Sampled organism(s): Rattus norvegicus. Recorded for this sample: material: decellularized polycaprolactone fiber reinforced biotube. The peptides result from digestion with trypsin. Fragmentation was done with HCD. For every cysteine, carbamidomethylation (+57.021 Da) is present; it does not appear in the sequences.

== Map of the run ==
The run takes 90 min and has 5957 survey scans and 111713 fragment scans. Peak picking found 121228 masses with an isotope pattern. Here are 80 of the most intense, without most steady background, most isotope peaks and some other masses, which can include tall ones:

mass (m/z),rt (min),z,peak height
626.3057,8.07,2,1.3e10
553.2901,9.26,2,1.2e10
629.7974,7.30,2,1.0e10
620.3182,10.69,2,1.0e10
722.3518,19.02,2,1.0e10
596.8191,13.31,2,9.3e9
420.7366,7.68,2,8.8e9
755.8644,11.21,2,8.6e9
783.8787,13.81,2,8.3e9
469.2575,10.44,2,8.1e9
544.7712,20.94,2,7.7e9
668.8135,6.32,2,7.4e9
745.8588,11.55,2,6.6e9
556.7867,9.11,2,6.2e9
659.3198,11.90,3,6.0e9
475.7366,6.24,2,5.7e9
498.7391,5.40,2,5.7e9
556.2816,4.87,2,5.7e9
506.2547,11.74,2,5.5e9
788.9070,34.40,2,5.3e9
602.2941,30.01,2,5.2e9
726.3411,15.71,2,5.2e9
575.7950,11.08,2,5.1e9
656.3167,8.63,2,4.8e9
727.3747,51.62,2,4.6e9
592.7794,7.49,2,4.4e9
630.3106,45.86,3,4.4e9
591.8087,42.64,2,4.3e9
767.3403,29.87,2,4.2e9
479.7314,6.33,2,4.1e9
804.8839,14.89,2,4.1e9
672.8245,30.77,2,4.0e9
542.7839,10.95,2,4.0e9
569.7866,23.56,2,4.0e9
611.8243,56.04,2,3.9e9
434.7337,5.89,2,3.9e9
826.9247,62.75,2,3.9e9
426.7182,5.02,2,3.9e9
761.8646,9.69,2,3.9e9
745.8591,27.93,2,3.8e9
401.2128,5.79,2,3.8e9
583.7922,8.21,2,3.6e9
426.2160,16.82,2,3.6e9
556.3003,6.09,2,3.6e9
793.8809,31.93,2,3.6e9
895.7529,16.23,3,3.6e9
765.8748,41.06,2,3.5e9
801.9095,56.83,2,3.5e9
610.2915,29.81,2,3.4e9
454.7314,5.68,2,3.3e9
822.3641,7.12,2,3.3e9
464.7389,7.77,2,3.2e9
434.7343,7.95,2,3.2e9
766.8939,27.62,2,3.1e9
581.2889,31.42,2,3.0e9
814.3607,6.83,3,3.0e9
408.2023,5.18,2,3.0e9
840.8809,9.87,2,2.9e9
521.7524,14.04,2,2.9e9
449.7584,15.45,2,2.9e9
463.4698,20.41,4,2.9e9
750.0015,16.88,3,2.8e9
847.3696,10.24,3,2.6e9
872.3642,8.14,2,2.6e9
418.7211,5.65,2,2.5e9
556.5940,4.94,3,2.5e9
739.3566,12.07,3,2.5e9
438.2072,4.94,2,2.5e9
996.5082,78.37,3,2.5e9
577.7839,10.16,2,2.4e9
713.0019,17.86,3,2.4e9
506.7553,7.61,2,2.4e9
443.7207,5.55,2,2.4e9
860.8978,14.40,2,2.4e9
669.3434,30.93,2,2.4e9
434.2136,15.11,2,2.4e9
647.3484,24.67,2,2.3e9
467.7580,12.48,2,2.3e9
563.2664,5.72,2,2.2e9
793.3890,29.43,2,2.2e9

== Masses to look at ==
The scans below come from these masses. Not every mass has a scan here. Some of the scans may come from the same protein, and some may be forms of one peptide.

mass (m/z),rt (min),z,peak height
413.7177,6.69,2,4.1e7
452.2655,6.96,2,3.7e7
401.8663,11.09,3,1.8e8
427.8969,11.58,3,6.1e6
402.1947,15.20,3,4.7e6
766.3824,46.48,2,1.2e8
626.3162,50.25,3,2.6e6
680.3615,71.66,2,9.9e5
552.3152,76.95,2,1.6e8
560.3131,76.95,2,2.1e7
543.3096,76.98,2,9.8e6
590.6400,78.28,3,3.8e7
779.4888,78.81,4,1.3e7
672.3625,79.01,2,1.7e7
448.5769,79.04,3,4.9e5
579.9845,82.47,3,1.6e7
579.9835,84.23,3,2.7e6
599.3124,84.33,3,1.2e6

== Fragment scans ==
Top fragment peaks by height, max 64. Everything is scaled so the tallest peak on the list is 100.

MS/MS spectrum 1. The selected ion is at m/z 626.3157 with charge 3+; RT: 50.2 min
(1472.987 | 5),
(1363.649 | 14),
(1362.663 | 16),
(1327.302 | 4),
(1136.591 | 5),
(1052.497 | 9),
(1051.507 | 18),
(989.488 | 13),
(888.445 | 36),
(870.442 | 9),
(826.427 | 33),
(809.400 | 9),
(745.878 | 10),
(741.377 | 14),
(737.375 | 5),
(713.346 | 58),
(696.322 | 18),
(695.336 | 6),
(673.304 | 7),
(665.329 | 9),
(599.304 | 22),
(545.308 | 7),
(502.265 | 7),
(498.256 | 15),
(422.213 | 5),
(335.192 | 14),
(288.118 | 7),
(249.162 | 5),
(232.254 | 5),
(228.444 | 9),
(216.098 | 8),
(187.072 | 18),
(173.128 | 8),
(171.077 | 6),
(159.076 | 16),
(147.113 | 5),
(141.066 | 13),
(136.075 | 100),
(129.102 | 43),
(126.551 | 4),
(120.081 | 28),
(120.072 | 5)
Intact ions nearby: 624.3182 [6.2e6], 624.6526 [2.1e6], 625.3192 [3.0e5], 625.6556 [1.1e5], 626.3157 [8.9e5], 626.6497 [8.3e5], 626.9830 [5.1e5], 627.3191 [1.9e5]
Leading candidate: ADTVKPEFYLNTYSTK
Match confidence: secure, 99%
From: Collagen alpha-3(VI) chain (Col6a3, A0A8I6AHL9)
Peak assignments: 147.113 -> y1; 335.192 -> y3; 498.256 -> y4; 599.304 -> y5; 713.346 -> y6; 826.427 -> y7; 989.488 -> y8; 1362.663 -> y11; 745.878 -> y12(2+); 187.072 -> b2; 288.118 -> b3; 741.377 -> b7; 888.445 -> b8; 1051.507 -> b9; 129.102 -> y1-H2O; 695.336 -> y6-H2O; 696.322 -> y6-NH3; 809.400 -> y7-NH3; 737.375 -> y12-NH3(2+); 870.442 -> b8-H2O; 159.076 -> a2; 216.098 -> NT internal; 502.265 -> KPEF internal; 120.081 -> imm F; 136.075 -> imm Y

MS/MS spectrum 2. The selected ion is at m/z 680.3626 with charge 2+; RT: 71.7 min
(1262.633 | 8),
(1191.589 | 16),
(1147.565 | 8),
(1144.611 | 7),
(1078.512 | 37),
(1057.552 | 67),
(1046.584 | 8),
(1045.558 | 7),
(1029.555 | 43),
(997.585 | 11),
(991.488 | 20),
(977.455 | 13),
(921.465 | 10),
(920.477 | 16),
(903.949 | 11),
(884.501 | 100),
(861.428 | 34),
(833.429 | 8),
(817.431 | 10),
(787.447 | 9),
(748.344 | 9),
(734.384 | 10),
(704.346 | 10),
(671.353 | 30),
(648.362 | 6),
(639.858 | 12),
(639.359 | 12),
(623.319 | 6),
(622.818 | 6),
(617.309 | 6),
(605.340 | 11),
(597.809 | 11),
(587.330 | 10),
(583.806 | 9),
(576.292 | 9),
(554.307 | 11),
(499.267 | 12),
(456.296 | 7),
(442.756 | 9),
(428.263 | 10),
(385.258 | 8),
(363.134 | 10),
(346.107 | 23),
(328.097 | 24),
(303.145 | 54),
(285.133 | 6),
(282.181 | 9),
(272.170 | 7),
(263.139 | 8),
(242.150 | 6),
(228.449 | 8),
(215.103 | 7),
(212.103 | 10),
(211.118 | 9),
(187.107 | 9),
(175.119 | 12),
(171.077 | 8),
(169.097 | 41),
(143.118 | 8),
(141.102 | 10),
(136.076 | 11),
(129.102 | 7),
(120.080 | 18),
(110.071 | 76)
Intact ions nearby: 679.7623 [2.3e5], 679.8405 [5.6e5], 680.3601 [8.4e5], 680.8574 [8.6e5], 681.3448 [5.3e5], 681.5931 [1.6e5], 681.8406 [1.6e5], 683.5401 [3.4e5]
Leading candidate: QSM[Oxidation]LPSLMAPLR
Match confidence: secure, 99%
From: Collagen alpha-3(VI) chain (Col6a3, A0A8I6AHL9)
Peak assignments: 175.119 -> y1; 385.258 -> y3; 456.296 -> y4; 587.330 -> y5; 787.447 -> y7; 884.501 -> y8; 442.756 -> y8(2+); 997.585 -> y9; 1144.611 -> y10; 363.134 -> b3; 346.107 -> b3-NH3; 648.362 -> precursor-CH4SO(2+); 671.353 -> precursor-H2O(2+); 282.181 -> APL internal

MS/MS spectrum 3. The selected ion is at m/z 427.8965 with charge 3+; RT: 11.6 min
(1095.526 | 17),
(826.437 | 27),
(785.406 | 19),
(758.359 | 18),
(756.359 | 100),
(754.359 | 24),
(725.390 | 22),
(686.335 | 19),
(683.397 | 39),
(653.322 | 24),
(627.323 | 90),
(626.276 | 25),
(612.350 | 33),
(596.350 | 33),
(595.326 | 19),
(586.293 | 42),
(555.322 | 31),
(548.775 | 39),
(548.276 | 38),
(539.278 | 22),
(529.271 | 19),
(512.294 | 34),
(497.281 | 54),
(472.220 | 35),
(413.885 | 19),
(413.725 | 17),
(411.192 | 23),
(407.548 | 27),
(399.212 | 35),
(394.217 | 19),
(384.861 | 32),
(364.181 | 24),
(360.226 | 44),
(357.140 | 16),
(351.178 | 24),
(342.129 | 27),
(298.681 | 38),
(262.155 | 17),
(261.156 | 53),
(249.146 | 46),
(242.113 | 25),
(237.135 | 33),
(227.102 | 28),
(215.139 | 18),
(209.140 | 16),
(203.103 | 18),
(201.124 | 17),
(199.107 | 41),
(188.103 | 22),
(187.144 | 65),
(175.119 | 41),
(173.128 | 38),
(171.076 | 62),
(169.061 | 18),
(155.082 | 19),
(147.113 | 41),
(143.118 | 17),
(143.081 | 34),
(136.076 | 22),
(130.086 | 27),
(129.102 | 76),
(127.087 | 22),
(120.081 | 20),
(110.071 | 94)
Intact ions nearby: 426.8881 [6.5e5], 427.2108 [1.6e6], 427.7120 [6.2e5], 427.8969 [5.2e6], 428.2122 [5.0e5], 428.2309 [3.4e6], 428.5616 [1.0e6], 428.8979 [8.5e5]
Leading candidate: TLT[Dehydrated]GTTEVHVNK
Match confidence: uncertain, 45%
Not ruled out: TLTGT[Dehydrated]TEVHVNK [uncertain, 45%]
From: Collagen alpha-3(VI) chain (Col6a3, A0A8I6AHL9)
Peak assignments for the leading candidate: 147.113 -> y1; 261.156 -> y2; 360.226 -> y3; 497.281 -> y4; 249.146 -> y4(2+); 596.350 -> y5; 298.681 -> y5(2+); 725.390 -> y6; 826.437 -> y7; 413.725 -> y7(2+); 394.217 -> y11(3+); 215.139 -> b2; 686.335 -> b7; 785.406 -> b8; 129.102 -> y1-H2O; 130.086 -> y1-NH3; 539.278 -> b6-H2O; 187.144 -> a2; 242.113 -> T[Dehydrated]GT internal; 351.178 -> HVN internal; 110.071 -> imm H

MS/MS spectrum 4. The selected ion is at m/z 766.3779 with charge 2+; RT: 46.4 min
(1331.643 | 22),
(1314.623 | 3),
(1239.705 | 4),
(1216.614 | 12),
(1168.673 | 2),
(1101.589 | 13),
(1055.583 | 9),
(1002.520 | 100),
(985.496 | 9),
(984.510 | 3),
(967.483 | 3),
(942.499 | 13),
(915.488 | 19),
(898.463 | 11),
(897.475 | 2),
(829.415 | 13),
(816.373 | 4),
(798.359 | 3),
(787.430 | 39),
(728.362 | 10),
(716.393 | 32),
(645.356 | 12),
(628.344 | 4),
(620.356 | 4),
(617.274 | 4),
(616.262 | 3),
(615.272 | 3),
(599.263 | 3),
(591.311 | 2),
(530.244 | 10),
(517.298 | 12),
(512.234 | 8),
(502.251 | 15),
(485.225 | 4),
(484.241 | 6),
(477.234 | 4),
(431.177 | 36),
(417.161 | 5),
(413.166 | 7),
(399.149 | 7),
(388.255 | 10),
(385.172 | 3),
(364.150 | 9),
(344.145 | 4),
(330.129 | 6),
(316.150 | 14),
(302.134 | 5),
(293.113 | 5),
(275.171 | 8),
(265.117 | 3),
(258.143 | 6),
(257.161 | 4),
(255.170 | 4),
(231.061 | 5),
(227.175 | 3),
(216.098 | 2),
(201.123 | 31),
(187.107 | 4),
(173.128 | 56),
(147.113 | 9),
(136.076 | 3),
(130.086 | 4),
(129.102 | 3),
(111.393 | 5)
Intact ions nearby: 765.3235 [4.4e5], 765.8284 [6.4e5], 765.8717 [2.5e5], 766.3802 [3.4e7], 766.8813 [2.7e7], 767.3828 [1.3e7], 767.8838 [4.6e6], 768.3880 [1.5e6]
Leading candidate: SLDDVSQAAQELQK
Match confidence: probable, 90%
From: Collagen alpha-3(VI) chain (Col6a3, A0A8I6AHL9)
Peak assignments: 147.113 -> y1; 275.171 -> y2; 388.255 -> y3; 517.298 -> y4; 645.356 -> y5; 716.393 -> y6; 787.430 -> y7; 915.488 -> y8; 1002.520 -> y9; 1101.589 -> y10; 1216.614 -> y11; 1331.643 -> y12; 201.123 -> b2; 316.150 -> b3; 431.177 -> b4; 530.244 -> b5; 617.274 -> b6; 816.373 -> b8; 129.102 -> y1-H2O; 130.086 -> y1-NH3; 257.161 -> y2-H2O; 258.143 -> y2-NH3; 897.475 -> y8-H2O; 898.463 -> y8-NH3; 984.510 -> y9-H2O; 985.496 -> y9-NH3; 1314.623 -> y12-NH3; 413.166 -> b4-H2O; 512.234 -> b5-H2O; 599.263 -> b6-H2O; 798.359 -> b8-H2O; 173.128 -> a2; 502.251 -> a5; 187.107 -> VS internal; 216.098 -> SQ internal; 231.061 -> DD internal; 302.134 -> DVS internal; 330.129 -> DDV internal; 344.145 -> LDD internal; 417.161 -> DDVS internal
Apparently also in the isolation window: YEALLLTHESSIR, charge 2, m/z 766.41; its peaks: 293.113 -> b2; 364.150 -> b3; 477.234 -> b4; 591.311 -> y5; 829.415 -> y7; 942.499 -> y8; 1055.583 -> y9; 1168.673 -> y10; 1239.705 -> y11

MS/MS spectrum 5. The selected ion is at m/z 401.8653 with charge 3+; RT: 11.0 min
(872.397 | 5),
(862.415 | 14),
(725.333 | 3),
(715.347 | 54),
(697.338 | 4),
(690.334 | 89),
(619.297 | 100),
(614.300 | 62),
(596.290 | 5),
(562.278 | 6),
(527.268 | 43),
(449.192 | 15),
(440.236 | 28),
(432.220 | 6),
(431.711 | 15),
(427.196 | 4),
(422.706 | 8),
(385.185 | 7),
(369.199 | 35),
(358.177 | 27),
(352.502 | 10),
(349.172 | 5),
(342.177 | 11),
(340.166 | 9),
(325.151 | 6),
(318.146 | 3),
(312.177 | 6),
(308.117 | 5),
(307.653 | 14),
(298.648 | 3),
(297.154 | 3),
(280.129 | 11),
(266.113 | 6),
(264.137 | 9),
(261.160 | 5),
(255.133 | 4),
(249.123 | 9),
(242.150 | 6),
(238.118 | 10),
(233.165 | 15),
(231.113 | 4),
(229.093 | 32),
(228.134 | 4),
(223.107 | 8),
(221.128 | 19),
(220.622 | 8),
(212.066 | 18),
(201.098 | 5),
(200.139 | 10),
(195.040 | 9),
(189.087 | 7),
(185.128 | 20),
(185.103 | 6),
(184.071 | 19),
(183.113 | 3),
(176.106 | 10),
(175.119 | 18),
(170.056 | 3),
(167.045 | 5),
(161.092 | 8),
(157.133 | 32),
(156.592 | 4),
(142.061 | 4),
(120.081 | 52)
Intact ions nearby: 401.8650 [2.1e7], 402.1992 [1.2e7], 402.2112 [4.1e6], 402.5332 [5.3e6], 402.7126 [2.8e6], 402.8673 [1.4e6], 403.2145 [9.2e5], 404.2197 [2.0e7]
Leading candidate: NNLFTSSAGHR
Match confidence: secure, 99%
From: Collagen alpha-3(VI) chain (Col6a3, A0A8I6AHL9)
Peak assignments: 175.119 -> y1; 312.177 -> y2; 156.592 -> y2(2+); 369.199 -> y3; 185.103 -> y3(2+); 440.236 -> y4; 220.622 -> y4(2+); 527.268 -> y5; 264.137 -> y5(2+); 614.300 -> y6; 307.653 -> y6(2+); 715.347 -> y7; 358.177 -> y7(2+); 862.415 -> y8; 431.711 -> y8(2+); 229.093 -> b2; 342.177 -> b3; 255.133 -> y5-H2O(2+); 596.290 -> y6-H2O; 298.648 -> y6-H2O(2+); 697.338 -> y7-H2O; 349.172 -> y7-H2O(2+); 422.706 -> y8-H2O(2+); 212.066 -> b2-NH3; 325.151 -> b3-NH3; 201.098 -> a2; 161.092 -> TS-CO internal; 189.087 -> TS internal; 200.139 -> NL-CO internal; 221.128 -> FT-CO internal; 228.134 -> NL internal; 231.113 -> FT-H2O internal; 233.165 -> LF-CO internal; 249.123 -> FT internal; 261.160 -> LF internal; 120.081 -> imm F

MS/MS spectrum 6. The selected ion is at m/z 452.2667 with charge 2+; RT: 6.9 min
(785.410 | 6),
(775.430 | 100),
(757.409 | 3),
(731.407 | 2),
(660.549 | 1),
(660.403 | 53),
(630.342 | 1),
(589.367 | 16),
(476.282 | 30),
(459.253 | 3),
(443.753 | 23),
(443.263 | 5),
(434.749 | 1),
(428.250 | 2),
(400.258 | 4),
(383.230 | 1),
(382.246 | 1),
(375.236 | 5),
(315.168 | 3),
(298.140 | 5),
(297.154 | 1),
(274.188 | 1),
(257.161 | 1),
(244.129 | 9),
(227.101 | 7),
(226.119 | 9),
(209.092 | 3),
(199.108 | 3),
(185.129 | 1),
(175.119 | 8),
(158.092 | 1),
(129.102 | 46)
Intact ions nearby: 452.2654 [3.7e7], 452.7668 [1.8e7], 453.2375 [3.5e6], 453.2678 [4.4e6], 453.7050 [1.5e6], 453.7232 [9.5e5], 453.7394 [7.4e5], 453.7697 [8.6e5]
Leading candidate: KDAITTVR
Match confidence: secure, 99%
From: Collagen alpha-3(VI) chain (Col6a3, A0A8I6AHL9)
Peak assignments: 175.119 -> y1; 274.188 -> y2; 375.236 -> y3; 476.282 -> y4; 589.367 -> y5; 660.403 -> y6; 775.430 -> y7; 244.129 -> b2; 315.168 -> b3; 428.250 -> b4; 630.342 -> b6; 158.092 -> y1-NH3; 257.161 -> y2-NH3; 459.253 -> y4-NH3; 226.119 -> b2-H2O; 227.101 -> b2-NH3; 297.154 -> b3-H2O; 298.140 -> b3-NH3; 400.258 -> a4; 443.263 -> precursor-H2O(2+); 443.753 -> precursor-NH3(2+); 185.129 -> AI internal

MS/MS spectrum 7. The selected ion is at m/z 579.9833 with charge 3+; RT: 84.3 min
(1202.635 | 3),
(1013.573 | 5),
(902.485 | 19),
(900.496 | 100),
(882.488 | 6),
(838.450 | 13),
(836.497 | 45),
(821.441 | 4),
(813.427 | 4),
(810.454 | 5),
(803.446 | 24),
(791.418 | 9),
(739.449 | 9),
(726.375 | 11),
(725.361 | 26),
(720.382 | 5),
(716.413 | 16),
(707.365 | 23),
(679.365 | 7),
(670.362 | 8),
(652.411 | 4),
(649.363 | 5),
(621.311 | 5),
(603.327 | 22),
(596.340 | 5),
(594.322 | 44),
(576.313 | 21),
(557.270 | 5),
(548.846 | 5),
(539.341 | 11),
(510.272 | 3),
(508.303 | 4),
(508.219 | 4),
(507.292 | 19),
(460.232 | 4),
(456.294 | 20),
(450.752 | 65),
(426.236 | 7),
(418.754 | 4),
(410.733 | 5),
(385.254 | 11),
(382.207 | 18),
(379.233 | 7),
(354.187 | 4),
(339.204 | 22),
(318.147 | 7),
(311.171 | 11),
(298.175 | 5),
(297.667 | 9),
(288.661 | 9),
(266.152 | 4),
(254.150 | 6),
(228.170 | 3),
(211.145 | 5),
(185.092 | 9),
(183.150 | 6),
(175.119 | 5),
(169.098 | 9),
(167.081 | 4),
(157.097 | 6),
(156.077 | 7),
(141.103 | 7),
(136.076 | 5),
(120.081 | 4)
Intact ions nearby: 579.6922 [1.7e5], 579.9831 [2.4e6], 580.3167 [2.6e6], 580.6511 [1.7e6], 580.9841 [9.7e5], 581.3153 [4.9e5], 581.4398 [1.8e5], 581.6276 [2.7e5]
Against scan 2, the neutral mass is about 378.22 Da heavier. Recurring here: that scan's y1, y3 and y4.
Leading candidate: PAPLQSMLPSLM[Oxidation]APLR
Match confidence: secure, 99%
From: Collagen alpha-3(VI) chain (Col6a3, A0A8I6AHL9)
Peak assignments: 175.119 -> y1; 385.254 -> y3; 456.294 -> y4; 603.327 -> y5; 716.413 -> y6; 803.446 -> y7; 900.496 -> y8; 450.752 -> y8(2+); 1013.573 -> y9; 169.098 -> b2; 266.152 -> b3; 379.233 -> b4; 507.292 -> b5; 594.322 -> b6; 725.361 -> b7; 838.450 -> b8; 652.411 -> y6-CH4SO; 739.449 -> y7-CH4SO; 836.497 -> y8-CH4SO; 882.488 -> y8-H2O; 418.754 -> y8-CH4SO(2+); 576.313 -> b6-H2O; 707.365 -> b7-H2O; 141.103 -> a2; 810.454 -> a8; 157.097 -> PS-CO internal; 167.081 -> PS-H2O internal; 183.150 -> PL-CO internal; 185.092 -> PS internal; 211.145 -> PL internal; 298.175 -> LPS internal; 339.204 -> PLQ internal; 426.236 -> PLQS internal; 670.362 -> PLQSML internal

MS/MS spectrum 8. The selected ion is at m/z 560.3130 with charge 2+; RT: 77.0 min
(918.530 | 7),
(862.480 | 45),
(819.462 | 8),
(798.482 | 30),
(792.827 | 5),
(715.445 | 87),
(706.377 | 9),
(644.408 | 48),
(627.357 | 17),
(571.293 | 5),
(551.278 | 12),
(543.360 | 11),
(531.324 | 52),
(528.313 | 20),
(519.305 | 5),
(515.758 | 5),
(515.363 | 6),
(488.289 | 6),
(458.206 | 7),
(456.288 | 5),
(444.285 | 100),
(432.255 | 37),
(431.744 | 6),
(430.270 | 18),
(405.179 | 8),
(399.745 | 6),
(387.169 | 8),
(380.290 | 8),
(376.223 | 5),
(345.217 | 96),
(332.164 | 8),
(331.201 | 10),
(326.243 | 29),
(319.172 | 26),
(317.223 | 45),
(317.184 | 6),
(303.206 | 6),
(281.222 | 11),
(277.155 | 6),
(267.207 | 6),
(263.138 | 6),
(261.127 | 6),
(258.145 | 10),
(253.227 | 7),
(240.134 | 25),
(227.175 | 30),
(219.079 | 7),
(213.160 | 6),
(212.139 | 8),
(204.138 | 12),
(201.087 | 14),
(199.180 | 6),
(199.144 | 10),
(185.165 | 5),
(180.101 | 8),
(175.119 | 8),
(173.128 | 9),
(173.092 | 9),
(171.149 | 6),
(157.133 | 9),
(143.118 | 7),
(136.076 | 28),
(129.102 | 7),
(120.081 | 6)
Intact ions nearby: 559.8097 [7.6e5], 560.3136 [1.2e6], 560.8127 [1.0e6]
Leading candidate: GSIM[Oxidation]ALVIGSR
Match confidence: secure, 99%
From: Collagen alpha-3(VI) chain (Col6a3, A0A8I6AHL9)
Peak assignments: 175.119 -> y1; 319.172 -> y3; 432.255 -> y4; 531.324 -> y5; 644.408 -> y6; 715.445 -> y7; 862.480 -> y8; 431.744 -> y8(2+); 488.289 -> y9(2+); 258.145 -> b3; 405.179 -> b4; 798.482 -> y8-CH4SO; 399.745 -> y8-CH4SO(2+); 456.288 -> y9-CH4SO(2+); 240.134 -> b3-H2O; 387.169 -> b4-H2O; 458.206 -> b5-H2O; 571.293 -> b6-H2O; 528.313 -> precursor-CH4SO(2+); 326.243 -> LVI internal; 332.164 -> IM[Oxidation]A internal

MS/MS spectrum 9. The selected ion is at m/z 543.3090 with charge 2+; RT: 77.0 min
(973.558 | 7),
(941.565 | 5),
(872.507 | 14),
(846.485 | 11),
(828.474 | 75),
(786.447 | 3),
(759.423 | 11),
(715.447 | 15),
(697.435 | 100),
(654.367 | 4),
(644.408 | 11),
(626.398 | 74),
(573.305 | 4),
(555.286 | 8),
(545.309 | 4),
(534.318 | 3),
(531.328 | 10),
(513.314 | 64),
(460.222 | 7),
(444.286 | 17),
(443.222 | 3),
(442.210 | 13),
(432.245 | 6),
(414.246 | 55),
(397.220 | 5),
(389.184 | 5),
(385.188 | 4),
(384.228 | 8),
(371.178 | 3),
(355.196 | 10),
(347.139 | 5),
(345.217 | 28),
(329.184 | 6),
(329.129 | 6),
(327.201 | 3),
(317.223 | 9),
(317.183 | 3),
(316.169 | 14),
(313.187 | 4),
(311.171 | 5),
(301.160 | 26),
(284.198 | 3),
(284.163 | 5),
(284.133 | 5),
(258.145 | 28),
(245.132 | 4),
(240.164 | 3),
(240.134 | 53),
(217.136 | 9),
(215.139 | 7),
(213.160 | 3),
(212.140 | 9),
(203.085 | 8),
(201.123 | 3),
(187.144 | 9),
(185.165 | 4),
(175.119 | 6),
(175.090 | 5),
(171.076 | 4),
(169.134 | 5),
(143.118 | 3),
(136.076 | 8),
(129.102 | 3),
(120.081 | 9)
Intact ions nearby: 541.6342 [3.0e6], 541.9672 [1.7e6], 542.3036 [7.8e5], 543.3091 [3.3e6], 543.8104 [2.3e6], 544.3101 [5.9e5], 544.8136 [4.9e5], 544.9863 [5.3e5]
Against scan 8, this peptide measures about 34.01 Da lighter. Shared peaks include scan 8's b3 and y1. Shifted by that mass: scan 8's y8 to 828.474.
Leading candidate: GSIMALVIGS[Dehydrated]R
Match confidence: probable, 90%
From: Collagen alpha-3(VI) chain (Col6a3, A0A8I6AHL9)
Peak assignments: 175.119 -> y1; 301.160 -> y3; 414.246 -> y4; 513.314 -> y5; 626.398 -> y6; 697.435 -> y7; 828.474 -> y8; 941.565 -> y9; 258.145 -> b3; 389.184 -> b4; 460.222 -> b5; 573.305 -> b6; 284.133 -> y3-NH3; 397.220 -> y4-NH3; 240.134 -> b3-H2O; 371.178 -> b4-H2O; 442.210 -> b5-H2O; 654.367 -> b7-H2O; 545.309 -> a6; 175.090 -> MA-CO internal; 185.165 -> LV-CO internal; 201.123 -> SI internal; 203.085 -> MA internal; 213.160 -> LV internal; 217.136 -> IM-CO internal; 245.132 -> IM internal; 284.198 -> ALV internal; 316.169 -> IMA internal

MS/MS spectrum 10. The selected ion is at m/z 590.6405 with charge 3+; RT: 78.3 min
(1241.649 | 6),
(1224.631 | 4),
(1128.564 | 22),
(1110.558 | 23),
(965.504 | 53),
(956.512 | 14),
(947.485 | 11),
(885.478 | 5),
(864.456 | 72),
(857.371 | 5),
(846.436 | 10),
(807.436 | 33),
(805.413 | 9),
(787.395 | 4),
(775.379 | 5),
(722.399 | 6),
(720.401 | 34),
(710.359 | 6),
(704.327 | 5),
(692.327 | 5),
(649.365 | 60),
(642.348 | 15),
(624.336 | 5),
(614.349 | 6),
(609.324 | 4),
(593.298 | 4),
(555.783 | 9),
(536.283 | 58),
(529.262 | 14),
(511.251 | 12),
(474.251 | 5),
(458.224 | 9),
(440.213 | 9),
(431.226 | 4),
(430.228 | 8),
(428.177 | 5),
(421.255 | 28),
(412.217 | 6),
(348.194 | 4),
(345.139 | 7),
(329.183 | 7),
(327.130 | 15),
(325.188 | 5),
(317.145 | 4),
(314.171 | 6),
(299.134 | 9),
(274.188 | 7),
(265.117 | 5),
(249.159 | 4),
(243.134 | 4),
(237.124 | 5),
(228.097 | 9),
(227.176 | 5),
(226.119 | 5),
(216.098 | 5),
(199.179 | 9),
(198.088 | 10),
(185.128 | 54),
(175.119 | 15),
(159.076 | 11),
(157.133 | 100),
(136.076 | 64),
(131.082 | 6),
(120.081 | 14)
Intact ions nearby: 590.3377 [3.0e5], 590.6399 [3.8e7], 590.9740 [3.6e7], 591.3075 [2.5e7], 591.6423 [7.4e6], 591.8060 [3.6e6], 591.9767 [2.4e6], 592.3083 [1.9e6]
Leading candidate: ALEGSALYTGSALDFVR
Match confidence: secure, 99%
From: Collagen alpha-3(VI) chain (Col6a3, A0A8I6AHL9)
Peak assignments: 175.119 -> y1; 274.188 -> y2; 421.255 -> y3; 536.283 -> y4; 649.365 -> y5; 325.188 -> y5(2+); 720.401 -> y6; 807.436 -> y7; 864.456 -> y8; 965.504 -> y9; 1128.564 -> y10; 1241.649 -> y11; 185.128 -> b2; 314.171 -> b3; 458.224 -> b5; 529.262 -> b6; 642.348 -> b7; 805.413 -> b8; 947.485 -> y9-H2O; 474.251 -> y9-H2O(2+); 1110.558 -> y10-H2O; 555.783 -> y10-H2O(2+); 1224.631 -> y11-NH3; 440.213 -> b5-H2O; 511.251 -> b6-H2O; 624.336 -> b7-H2O; 787.395 -> b8-H2O; 157.133 -> a2; 430.228 -> a5; 614.349 -> a7; 131.082 -> SA-CO internal; 159.076 -> SA internal; 198.088 -> GSA-H2O internal; 216.098 -> GSA internal; 237.124 -> YT-CO internal; 243.134 -> LE internal; 265.117 -> YT internal; 317.145 -> TGSA internal; 329.183 -> GSAL internal; 345.139 -> EGSA internal; 348.194 -> ALY internal; 120.081 -> imm F; 136.076 -> imm Y

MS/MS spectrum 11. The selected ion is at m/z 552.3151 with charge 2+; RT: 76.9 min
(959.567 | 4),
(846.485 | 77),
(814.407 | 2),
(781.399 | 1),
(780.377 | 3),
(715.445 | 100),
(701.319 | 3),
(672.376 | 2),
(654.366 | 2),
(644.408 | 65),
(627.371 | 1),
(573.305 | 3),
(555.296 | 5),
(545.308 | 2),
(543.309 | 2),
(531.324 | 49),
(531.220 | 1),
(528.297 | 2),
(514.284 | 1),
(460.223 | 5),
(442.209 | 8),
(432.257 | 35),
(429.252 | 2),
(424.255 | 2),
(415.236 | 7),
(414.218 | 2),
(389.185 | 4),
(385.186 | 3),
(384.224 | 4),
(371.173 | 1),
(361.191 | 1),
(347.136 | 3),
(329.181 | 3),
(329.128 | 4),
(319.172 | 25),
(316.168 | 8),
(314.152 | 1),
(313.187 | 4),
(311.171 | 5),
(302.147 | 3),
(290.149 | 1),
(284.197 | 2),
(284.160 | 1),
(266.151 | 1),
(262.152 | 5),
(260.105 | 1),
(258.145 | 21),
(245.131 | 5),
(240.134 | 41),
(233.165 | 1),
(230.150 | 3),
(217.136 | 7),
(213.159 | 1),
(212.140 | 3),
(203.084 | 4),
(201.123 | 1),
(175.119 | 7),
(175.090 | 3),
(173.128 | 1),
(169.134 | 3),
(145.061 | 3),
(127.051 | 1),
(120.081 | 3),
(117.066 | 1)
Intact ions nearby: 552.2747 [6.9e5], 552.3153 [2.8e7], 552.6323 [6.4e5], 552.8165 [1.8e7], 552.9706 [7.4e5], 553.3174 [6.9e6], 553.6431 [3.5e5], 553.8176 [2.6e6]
Compared with scan 8, the neutral mass is about 16.00 Da lighter. Recurring here: scan 8's b3, y1, y3, y4, y5, y6 and y7. Moved by the same mass: that scan's b4 to 389.185, y8 to 846.485.
Leading candidate: GSIMALVIGSR
Match confidence: secure, 99%
From: Collagen alpha-3(VI) chain (Col6a3, A0A8I6AHL9)
Peak assignments: 175.119 -> y1; 262.152 -> y2; 319.172 -> y3; 432.257 -> y4; 531.324 -> y5; 644.408 -> y6; 715.445 -> y7; 846.485 -> y8; 959.567 -> y9; 145.061 -> b2; 258.145 -> b3; 389.185 -> b4; 460.223 -> b5; 573.305 -> b6; 672.376 -> b7; 302.147 -> y3-NH3; 127.051 -> b2-H2O; 240.134 -> b3-H2O; 371.173 -> b4-H2O; 442.209 -> b5-H2O; 555.296 -> b6-H2O; 654.366 -> b7-H2O; 117.066 -> a2; 230.150 -> a3; 361.191 -> a4; 545.308 -> a6; 543.309 -> precursor-H2O(2+); 173.128 -> SI-CO internal; 175.090 -> MA-CO internal; 201.123 -> SI internal; 203.084 -> MA internal; 213.159 -> LV internal; 217.136 -> IM-CO internal; 245.131 -> IM internal; 284.197 -> ALV internal; 316.168 -> IMA internal; 415.236 -> MALV internal; 429.252 -> IMAL internal

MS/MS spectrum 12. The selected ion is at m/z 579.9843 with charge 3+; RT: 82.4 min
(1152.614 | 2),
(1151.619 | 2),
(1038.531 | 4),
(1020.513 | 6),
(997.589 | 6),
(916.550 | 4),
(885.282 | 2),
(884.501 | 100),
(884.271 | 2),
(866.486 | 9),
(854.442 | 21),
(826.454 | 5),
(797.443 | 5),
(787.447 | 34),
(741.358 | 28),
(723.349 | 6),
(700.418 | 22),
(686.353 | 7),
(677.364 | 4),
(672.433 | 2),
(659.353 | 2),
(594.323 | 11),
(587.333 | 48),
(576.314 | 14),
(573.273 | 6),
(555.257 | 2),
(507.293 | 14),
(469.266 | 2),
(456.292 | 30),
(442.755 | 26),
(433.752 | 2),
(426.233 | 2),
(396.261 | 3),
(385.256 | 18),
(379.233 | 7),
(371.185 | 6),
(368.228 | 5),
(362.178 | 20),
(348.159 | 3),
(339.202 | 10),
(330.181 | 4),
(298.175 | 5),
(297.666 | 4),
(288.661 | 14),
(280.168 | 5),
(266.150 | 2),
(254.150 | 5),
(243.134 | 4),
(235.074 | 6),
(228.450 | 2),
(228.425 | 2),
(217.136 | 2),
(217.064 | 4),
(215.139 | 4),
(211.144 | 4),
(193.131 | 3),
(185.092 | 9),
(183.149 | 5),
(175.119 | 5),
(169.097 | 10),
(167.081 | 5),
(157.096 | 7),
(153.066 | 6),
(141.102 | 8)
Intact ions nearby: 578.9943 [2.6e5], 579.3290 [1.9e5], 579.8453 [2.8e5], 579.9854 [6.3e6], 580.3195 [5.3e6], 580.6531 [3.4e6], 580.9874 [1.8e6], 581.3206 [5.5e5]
Same precursor as scan 7, but 2 min earlier. A modification may sit on another residue here, which would move the fragments between the two sites. Recurring here: scan 7's b2, b3, b4, b5, b6, y1, y3 and y4.
Leading candidate: PAPLQSM[Oxidation]LPSLMAPLR
Match confidence: secure, 99%
From: Collagen alpha-3(VI) chain (Col6a3, A0A8I6AHL9)
Peak assignments: 175.119 -> y1; 385.256 -> y3; 193.131 -> y3(2+); 456.292 -> y4; 587.333 -> y5; 700.418 -> y6; 787.447 -> y7; 884.501 -> y8; 442.755 -> y8(2+); 997.589 -> y9; 169.097 -> b2; 266.150 -> b3; 379.233 -> b4; 507.293 -> b5; 594.323 -> b6; 741.358 -> b7; 854.442 -> b8; 1038.531 -> b10; 1151.619 -> b11; 368.228 -> y3-NH3; 866.486 -> y8-H2O; 433.752 -> y8-H2O(2+); 576.314 -> b6-H2O; 677.364 -> b7-CH4SO; 723.349 -> b7-H2O; 1020.513 -> b10-H2O; 141.102 -> a2; 826.454 -> a8; 157.096 -> PS-CO internal; 167.081 -> PS-H2O internal; 183.149 -> PL-CO internal; 185.092 -> PS internal; 211.144 -> PL internal; 217.064 -> SM[Oxidation]-H2O internal; 235.074 -> SM[Oxidation] internal; 280.168 -> LPS-H2O internal; 298.175 -> LPS internal; 339.202 -> PLQ internal; 348.159 -> SM[Oxidation]L internal; 426.233 -> PLQS internal; 573.273 -> PLQSM[Oxidation] internal; 686.353 -> PLQSM[Oxidation]L internal; 1152.614 -> b11 iso1

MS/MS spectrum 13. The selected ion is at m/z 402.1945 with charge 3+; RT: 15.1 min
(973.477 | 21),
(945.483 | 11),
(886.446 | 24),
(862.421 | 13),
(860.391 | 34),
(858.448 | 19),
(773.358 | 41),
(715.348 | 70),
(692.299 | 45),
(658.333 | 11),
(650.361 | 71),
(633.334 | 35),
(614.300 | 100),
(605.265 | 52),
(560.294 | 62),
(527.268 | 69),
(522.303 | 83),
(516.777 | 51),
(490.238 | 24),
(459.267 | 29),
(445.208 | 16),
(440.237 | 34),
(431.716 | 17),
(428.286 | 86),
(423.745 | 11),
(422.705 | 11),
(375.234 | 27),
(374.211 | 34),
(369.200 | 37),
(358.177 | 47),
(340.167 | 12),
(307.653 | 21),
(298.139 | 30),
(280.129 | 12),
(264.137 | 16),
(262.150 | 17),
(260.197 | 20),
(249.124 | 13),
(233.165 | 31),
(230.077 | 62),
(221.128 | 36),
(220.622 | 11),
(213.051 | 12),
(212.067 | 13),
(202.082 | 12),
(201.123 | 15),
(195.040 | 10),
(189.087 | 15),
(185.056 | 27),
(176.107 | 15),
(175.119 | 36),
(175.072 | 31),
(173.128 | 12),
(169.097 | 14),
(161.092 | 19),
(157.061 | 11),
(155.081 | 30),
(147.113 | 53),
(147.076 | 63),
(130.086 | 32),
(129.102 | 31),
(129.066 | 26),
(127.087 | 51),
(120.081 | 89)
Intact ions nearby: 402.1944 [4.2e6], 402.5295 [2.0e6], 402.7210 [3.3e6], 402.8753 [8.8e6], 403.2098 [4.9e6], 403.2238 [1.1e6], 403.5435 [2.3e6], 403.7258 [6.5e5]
Against scan 5, the neutral mass is about 0.99 Da heavier. The peaks in common include scan 5's y5, y5(2+), y6, y6(2+), y7, y7(2+), y8 and y8(2+). Moved by the same mass: that scan's b2 to 230.077.
Leading candidate: N[Deamidated]NLFTSSAGHR
Match confidence: favoured, 80%
Not ruled out: NN[Deamidated]LFTSSAGHR [outside chance, 15%]
From: Collagen alpha-3(VI) chain (Col6a3, A0A8I6AHL9)
Peak assignments for the leading candidate: 175.119 -> y1; 369.200 -> y3; 440.237 -> y4; 220.622 -> y4(2+); 527.268 -> y5; 264.137 -> y5(2+); 614.300 -> y6; 307.653 -> y6(2+); 715.348 -> y7; 358.177 -> y7(2+); 862.421 -> y8; 431.716 -> y8(2+); 230.077 -> b2; 422.705 -> y8-H2O(2+); 212.067 -> b2-H2O; 213.051 -> b2-NH3; 202.082 -> a2; 120.081 -> imm F

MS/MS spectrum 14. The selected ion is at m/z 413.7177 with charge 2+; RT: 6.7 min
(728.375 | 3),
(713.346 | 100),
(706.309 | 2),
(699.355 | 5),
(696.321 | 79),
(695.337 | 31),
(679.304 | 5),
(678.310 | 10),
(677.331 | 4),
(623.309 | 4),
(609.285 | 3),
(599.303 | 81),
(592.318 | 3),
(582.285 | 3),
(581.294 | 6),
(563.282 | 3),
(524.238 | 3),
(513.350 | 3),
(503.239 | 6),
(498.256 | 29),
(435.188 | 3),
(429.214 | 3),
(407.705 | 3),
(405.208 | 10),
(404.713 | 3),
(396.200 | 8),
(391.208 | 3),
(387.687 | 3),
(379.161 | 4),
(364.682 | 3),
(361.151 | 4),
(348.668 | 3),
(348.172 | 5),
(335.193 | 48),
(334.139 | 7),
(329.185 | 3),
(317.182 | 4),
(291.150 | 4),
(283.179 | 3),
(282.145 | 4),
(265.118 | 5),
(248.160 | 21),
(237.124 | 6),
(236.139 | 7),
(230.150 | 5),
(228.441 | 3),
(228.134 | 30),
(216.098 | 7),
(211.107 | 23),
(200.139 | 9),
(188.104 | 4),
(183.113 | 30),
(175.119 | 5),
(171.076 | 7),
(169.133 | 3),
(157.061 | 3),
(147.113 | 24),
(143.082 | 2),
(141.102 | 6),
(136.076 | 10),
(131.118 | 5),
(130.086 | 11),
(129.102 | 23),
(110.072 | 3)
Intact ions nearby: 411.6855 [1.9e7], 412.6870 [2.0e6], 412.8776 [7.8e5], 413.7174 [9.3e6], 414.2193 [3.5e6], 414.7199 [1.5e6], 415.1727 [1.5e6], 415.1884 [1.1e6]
Compared with scan 1, this peptide measures about 1050.50 Da lighter. Recurring here: scan 1's y1, y3, y4, y5 and y6.
Leading candidate: LNTYSTK
Match confidence: secure, 99%
From: Collagen alpha-3(VI) chain (Col6a3, A0A8I6AHL9)
Peak assignments: 147.113 -> y1; 248.160 -> y2; 335.193 -> y3; 498.256 -> y4; 599.303 -> y5; 713.346 -> y6; 228.134 -> b2; 329.185 -> b3; 129.102 -> y1-H2O; 130.086 -> y1-NH3; 230.150 -> y2-H2O; 317.182 -> y3-H2O; 581.294 -> y5-H2O; 291.150 -> y5-H2O(2+); 695.337 -> y6-H2O; 696.321 -> y6-NH3; 348.172 -> y6-H2O(2+); 348.668 -> y6-NH3(2+); 211.107 -> b2-NH3; 200.139 -> a2; 404.713 -> precursor-H2O(2+); 405.208 -> precursor-NH3(2+); 188.104 -> NT-CO internal; 216.098 -> NT internal; 237.124 -> TY-CO internal; 265.118 -> TY internal; 361.151 -> NTY-H2O internal; 379.161 -> NTY internal; 136.076 -> imm Y

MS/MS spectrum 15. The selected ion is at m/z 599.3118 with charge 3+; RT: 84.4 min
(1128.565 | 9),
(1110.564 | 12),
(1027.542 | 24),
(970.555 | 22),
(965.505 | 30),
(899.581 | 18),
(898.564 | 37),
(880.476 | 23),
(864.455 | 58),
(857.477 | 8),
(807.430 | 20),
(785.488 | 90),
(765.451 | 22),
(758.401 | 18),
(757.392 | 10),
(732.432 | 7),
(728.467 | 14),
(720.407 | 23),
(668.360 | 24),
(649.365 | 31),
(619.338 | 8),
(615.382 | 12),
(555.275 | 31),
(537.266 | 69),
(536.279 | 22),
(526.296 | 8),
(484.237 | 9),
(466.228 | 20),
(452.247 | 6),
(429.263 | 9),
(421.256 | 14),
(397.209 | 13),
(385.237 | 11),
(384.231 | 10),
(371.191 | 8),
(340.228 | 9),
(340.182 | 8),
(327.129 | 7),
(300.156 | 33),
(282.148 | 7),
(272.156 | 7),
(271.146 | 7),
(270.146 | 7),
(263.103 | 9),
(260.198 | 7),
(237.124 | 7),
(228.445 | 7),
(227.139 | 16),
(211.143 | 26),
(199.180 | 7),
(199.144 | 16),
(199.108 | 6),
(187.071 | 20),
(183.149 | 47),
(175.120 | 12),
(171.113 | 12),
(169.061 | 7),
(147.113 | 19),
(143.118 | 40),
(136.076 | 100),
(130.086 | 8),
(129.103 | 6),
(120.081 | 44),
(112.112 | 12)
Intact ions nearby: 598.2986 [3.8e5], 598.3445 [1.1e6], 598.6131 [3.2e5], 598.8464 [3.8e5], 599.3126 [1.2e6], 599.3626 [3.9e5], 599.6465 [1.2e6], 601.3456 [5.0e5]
Relative to scan 10, the neutral mass is about 26.01 Da heavier. Shared peaks include that scan's y3, y4, y5, y6, y7, y8, y9 and y10. Shifted by that mass: scan 10's b2 to 211.143, b3 to 340.182, b5 to 484.237, b6 to 555.275, b7 to 668.360.
Leading candidate: [Delta:H(2)C(2)]-ALEGSALYTGSALDFVR
Match confidence: probable, 90%
From: Collagen alpha-3(VI) chain (Col6a3, A0A8I6AHL9)
Peak assignments: 175.120 -> y1; 421.256 -> y3; 536.279 -> y4; 649.365 -> y5; 720.407 -> y6; 807.430 -> y7; 864.455 -> y8; 965.505 -> y9; 1128.565 -> y10; 211.143 -> b2; 340.182 -> b3; 397.209 -> b4; 484.237 -> b5; 555.275 -> b6; 668.360 -> b7; 1110.564 -> y10-H2O; 466.228 -> b5-H2O; 537.266 -> b6-H2O; 183.149 -> a2; 169.061 -> EG-H2O internal; 187.071 -> EG internal; 263.103 -> DF internal; 300.156 -> LEG internal; 120.081 -> imm F; 136.076 -> imm Y

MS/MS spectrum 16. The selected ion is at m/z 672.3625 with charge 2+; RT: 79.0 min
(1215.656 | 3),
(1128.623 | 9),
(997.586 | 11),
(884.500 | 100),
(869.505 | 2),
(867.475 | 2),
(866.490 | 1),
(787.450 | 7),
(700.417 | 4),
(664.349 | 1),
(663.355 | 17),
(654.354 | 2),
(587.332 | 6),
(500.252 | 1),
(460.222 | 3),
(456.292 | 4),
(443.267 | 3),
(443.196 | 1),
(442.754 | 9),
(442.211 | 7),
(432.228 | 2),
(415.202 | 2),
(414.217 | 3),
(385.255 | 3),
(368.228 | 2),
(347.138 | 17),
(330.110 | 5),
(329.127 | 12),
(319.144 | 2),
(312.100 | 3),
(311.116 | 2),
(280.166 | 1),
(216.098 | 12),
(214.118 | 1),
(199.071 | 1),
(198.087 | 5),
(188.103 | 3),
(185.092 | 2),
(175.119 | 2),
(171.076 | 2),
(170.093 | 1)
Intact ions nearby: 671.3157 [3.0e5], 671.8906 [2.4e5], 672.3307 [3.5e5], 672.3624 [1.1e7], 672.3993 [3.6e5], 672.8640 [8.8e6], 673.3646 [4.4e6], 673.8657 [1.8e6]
Relative to scan 2, this peptide measures about 16.00 Da lighter. The peaks in common include scan 2's y1, y3, y4, y5, y7, y8, y8(2+) and y9. Moved by the same mass: scan 2's b3 to 347.138, y10 to 1128.623.
Leading candidate: QSMLPSLMAPLR
Match confidence: secure, 99%
From: Collagen alpha-3(VI) chain (Col6a3, A0A8I6AHL9)
Peak assignments: 175.119 -> y1; 385.255 -> y3; 456.292 -> y4; 587.332 -> y5; 700.417 -> y6; 787.450 -> y7; 884.500 -> y8; 442.754 -> y8(2+); 997.586 -> y9; 1128.623 -> y10; 1215.656 -> y11; 216.098 -> b2; 347.138 -> b3; 460.222 -> b4; 368.228 -> y3-NH3; 866.490 -> y8-H2O; 867.475 -> y8-NH3; 198.087 -> b2-H2O; 199.071 -> b2-NH3; 329.127 -> b3-H2O; 330.110 -> b3-NH3; 442.211 -> b4-H2O; 443.196 -> b4-NH3; 188.103 -> a2; 319.144 -> a3; 432.228 -> a4; 663.355 -> precursor-H2O(2+); 185.092 -> PS internal; 500.252 -> PSLMA internal

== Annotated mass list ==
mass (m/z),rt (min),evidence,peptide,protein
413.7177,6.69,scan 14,LNTYSTK,Col6a3
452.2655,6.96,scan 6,KDAITTVR,Col6a3
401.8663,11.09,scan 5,NNLFTSSAGHR,Col6a3
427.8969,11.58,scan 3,TLT[Dehydrated]GTTEVHVNK (site uncertain),Col6a3
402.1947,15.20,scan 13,N[Deamidated]NLFTSSAGHR (site uncertain),Col6a3
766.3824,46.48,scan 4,SLDDVSQAAQELQK,Col6a3
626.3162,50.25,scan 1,ADTVKPEFYLNTYSTK,Col6a3
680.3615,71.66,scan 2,QSM[Oxidation]LPSLMAPLR,Col6a3
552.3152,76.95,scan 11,GSIMALVIGSR,Col6a3
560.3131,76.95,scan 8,GSIM[Oxidation]ALVIGSR,Col6a3
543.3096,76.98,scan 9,GSIMALVIGS[Dehydrated]R,Col6a3
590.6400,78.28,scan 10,ALEGSALYTGSALDFVR,Col6a3
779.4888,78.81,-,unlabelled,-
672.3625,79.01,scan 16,QSMLPSLMAPLR,Col6a3
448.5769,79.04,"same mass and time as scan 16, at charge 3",QSMLPSLMAPLR,Col6a3
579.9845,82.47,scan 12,PAPLQSM[Oxidation]LPSLMAPLR,Col6a3
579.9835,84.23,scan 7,PAPLQSMLPSLM[Oxidation]APLR,Col6a3
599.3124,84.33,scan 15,[Delta:H(2)C(2)]-ALEGSALYTGSALDFVR,Col6a3

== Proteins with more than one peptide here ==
- Scans 1, 2, 3, 4, 5, 6, 7, 8, 9, 10, 11, 12, 13, 14, 15 and 16: 10 peptides of Collagen alpha-3(VI) chain (Col6a3, A0A8I6AHL9). These scans cover residues 490-513, 517-544, 561-585 and 610-637 of its 3316 residues.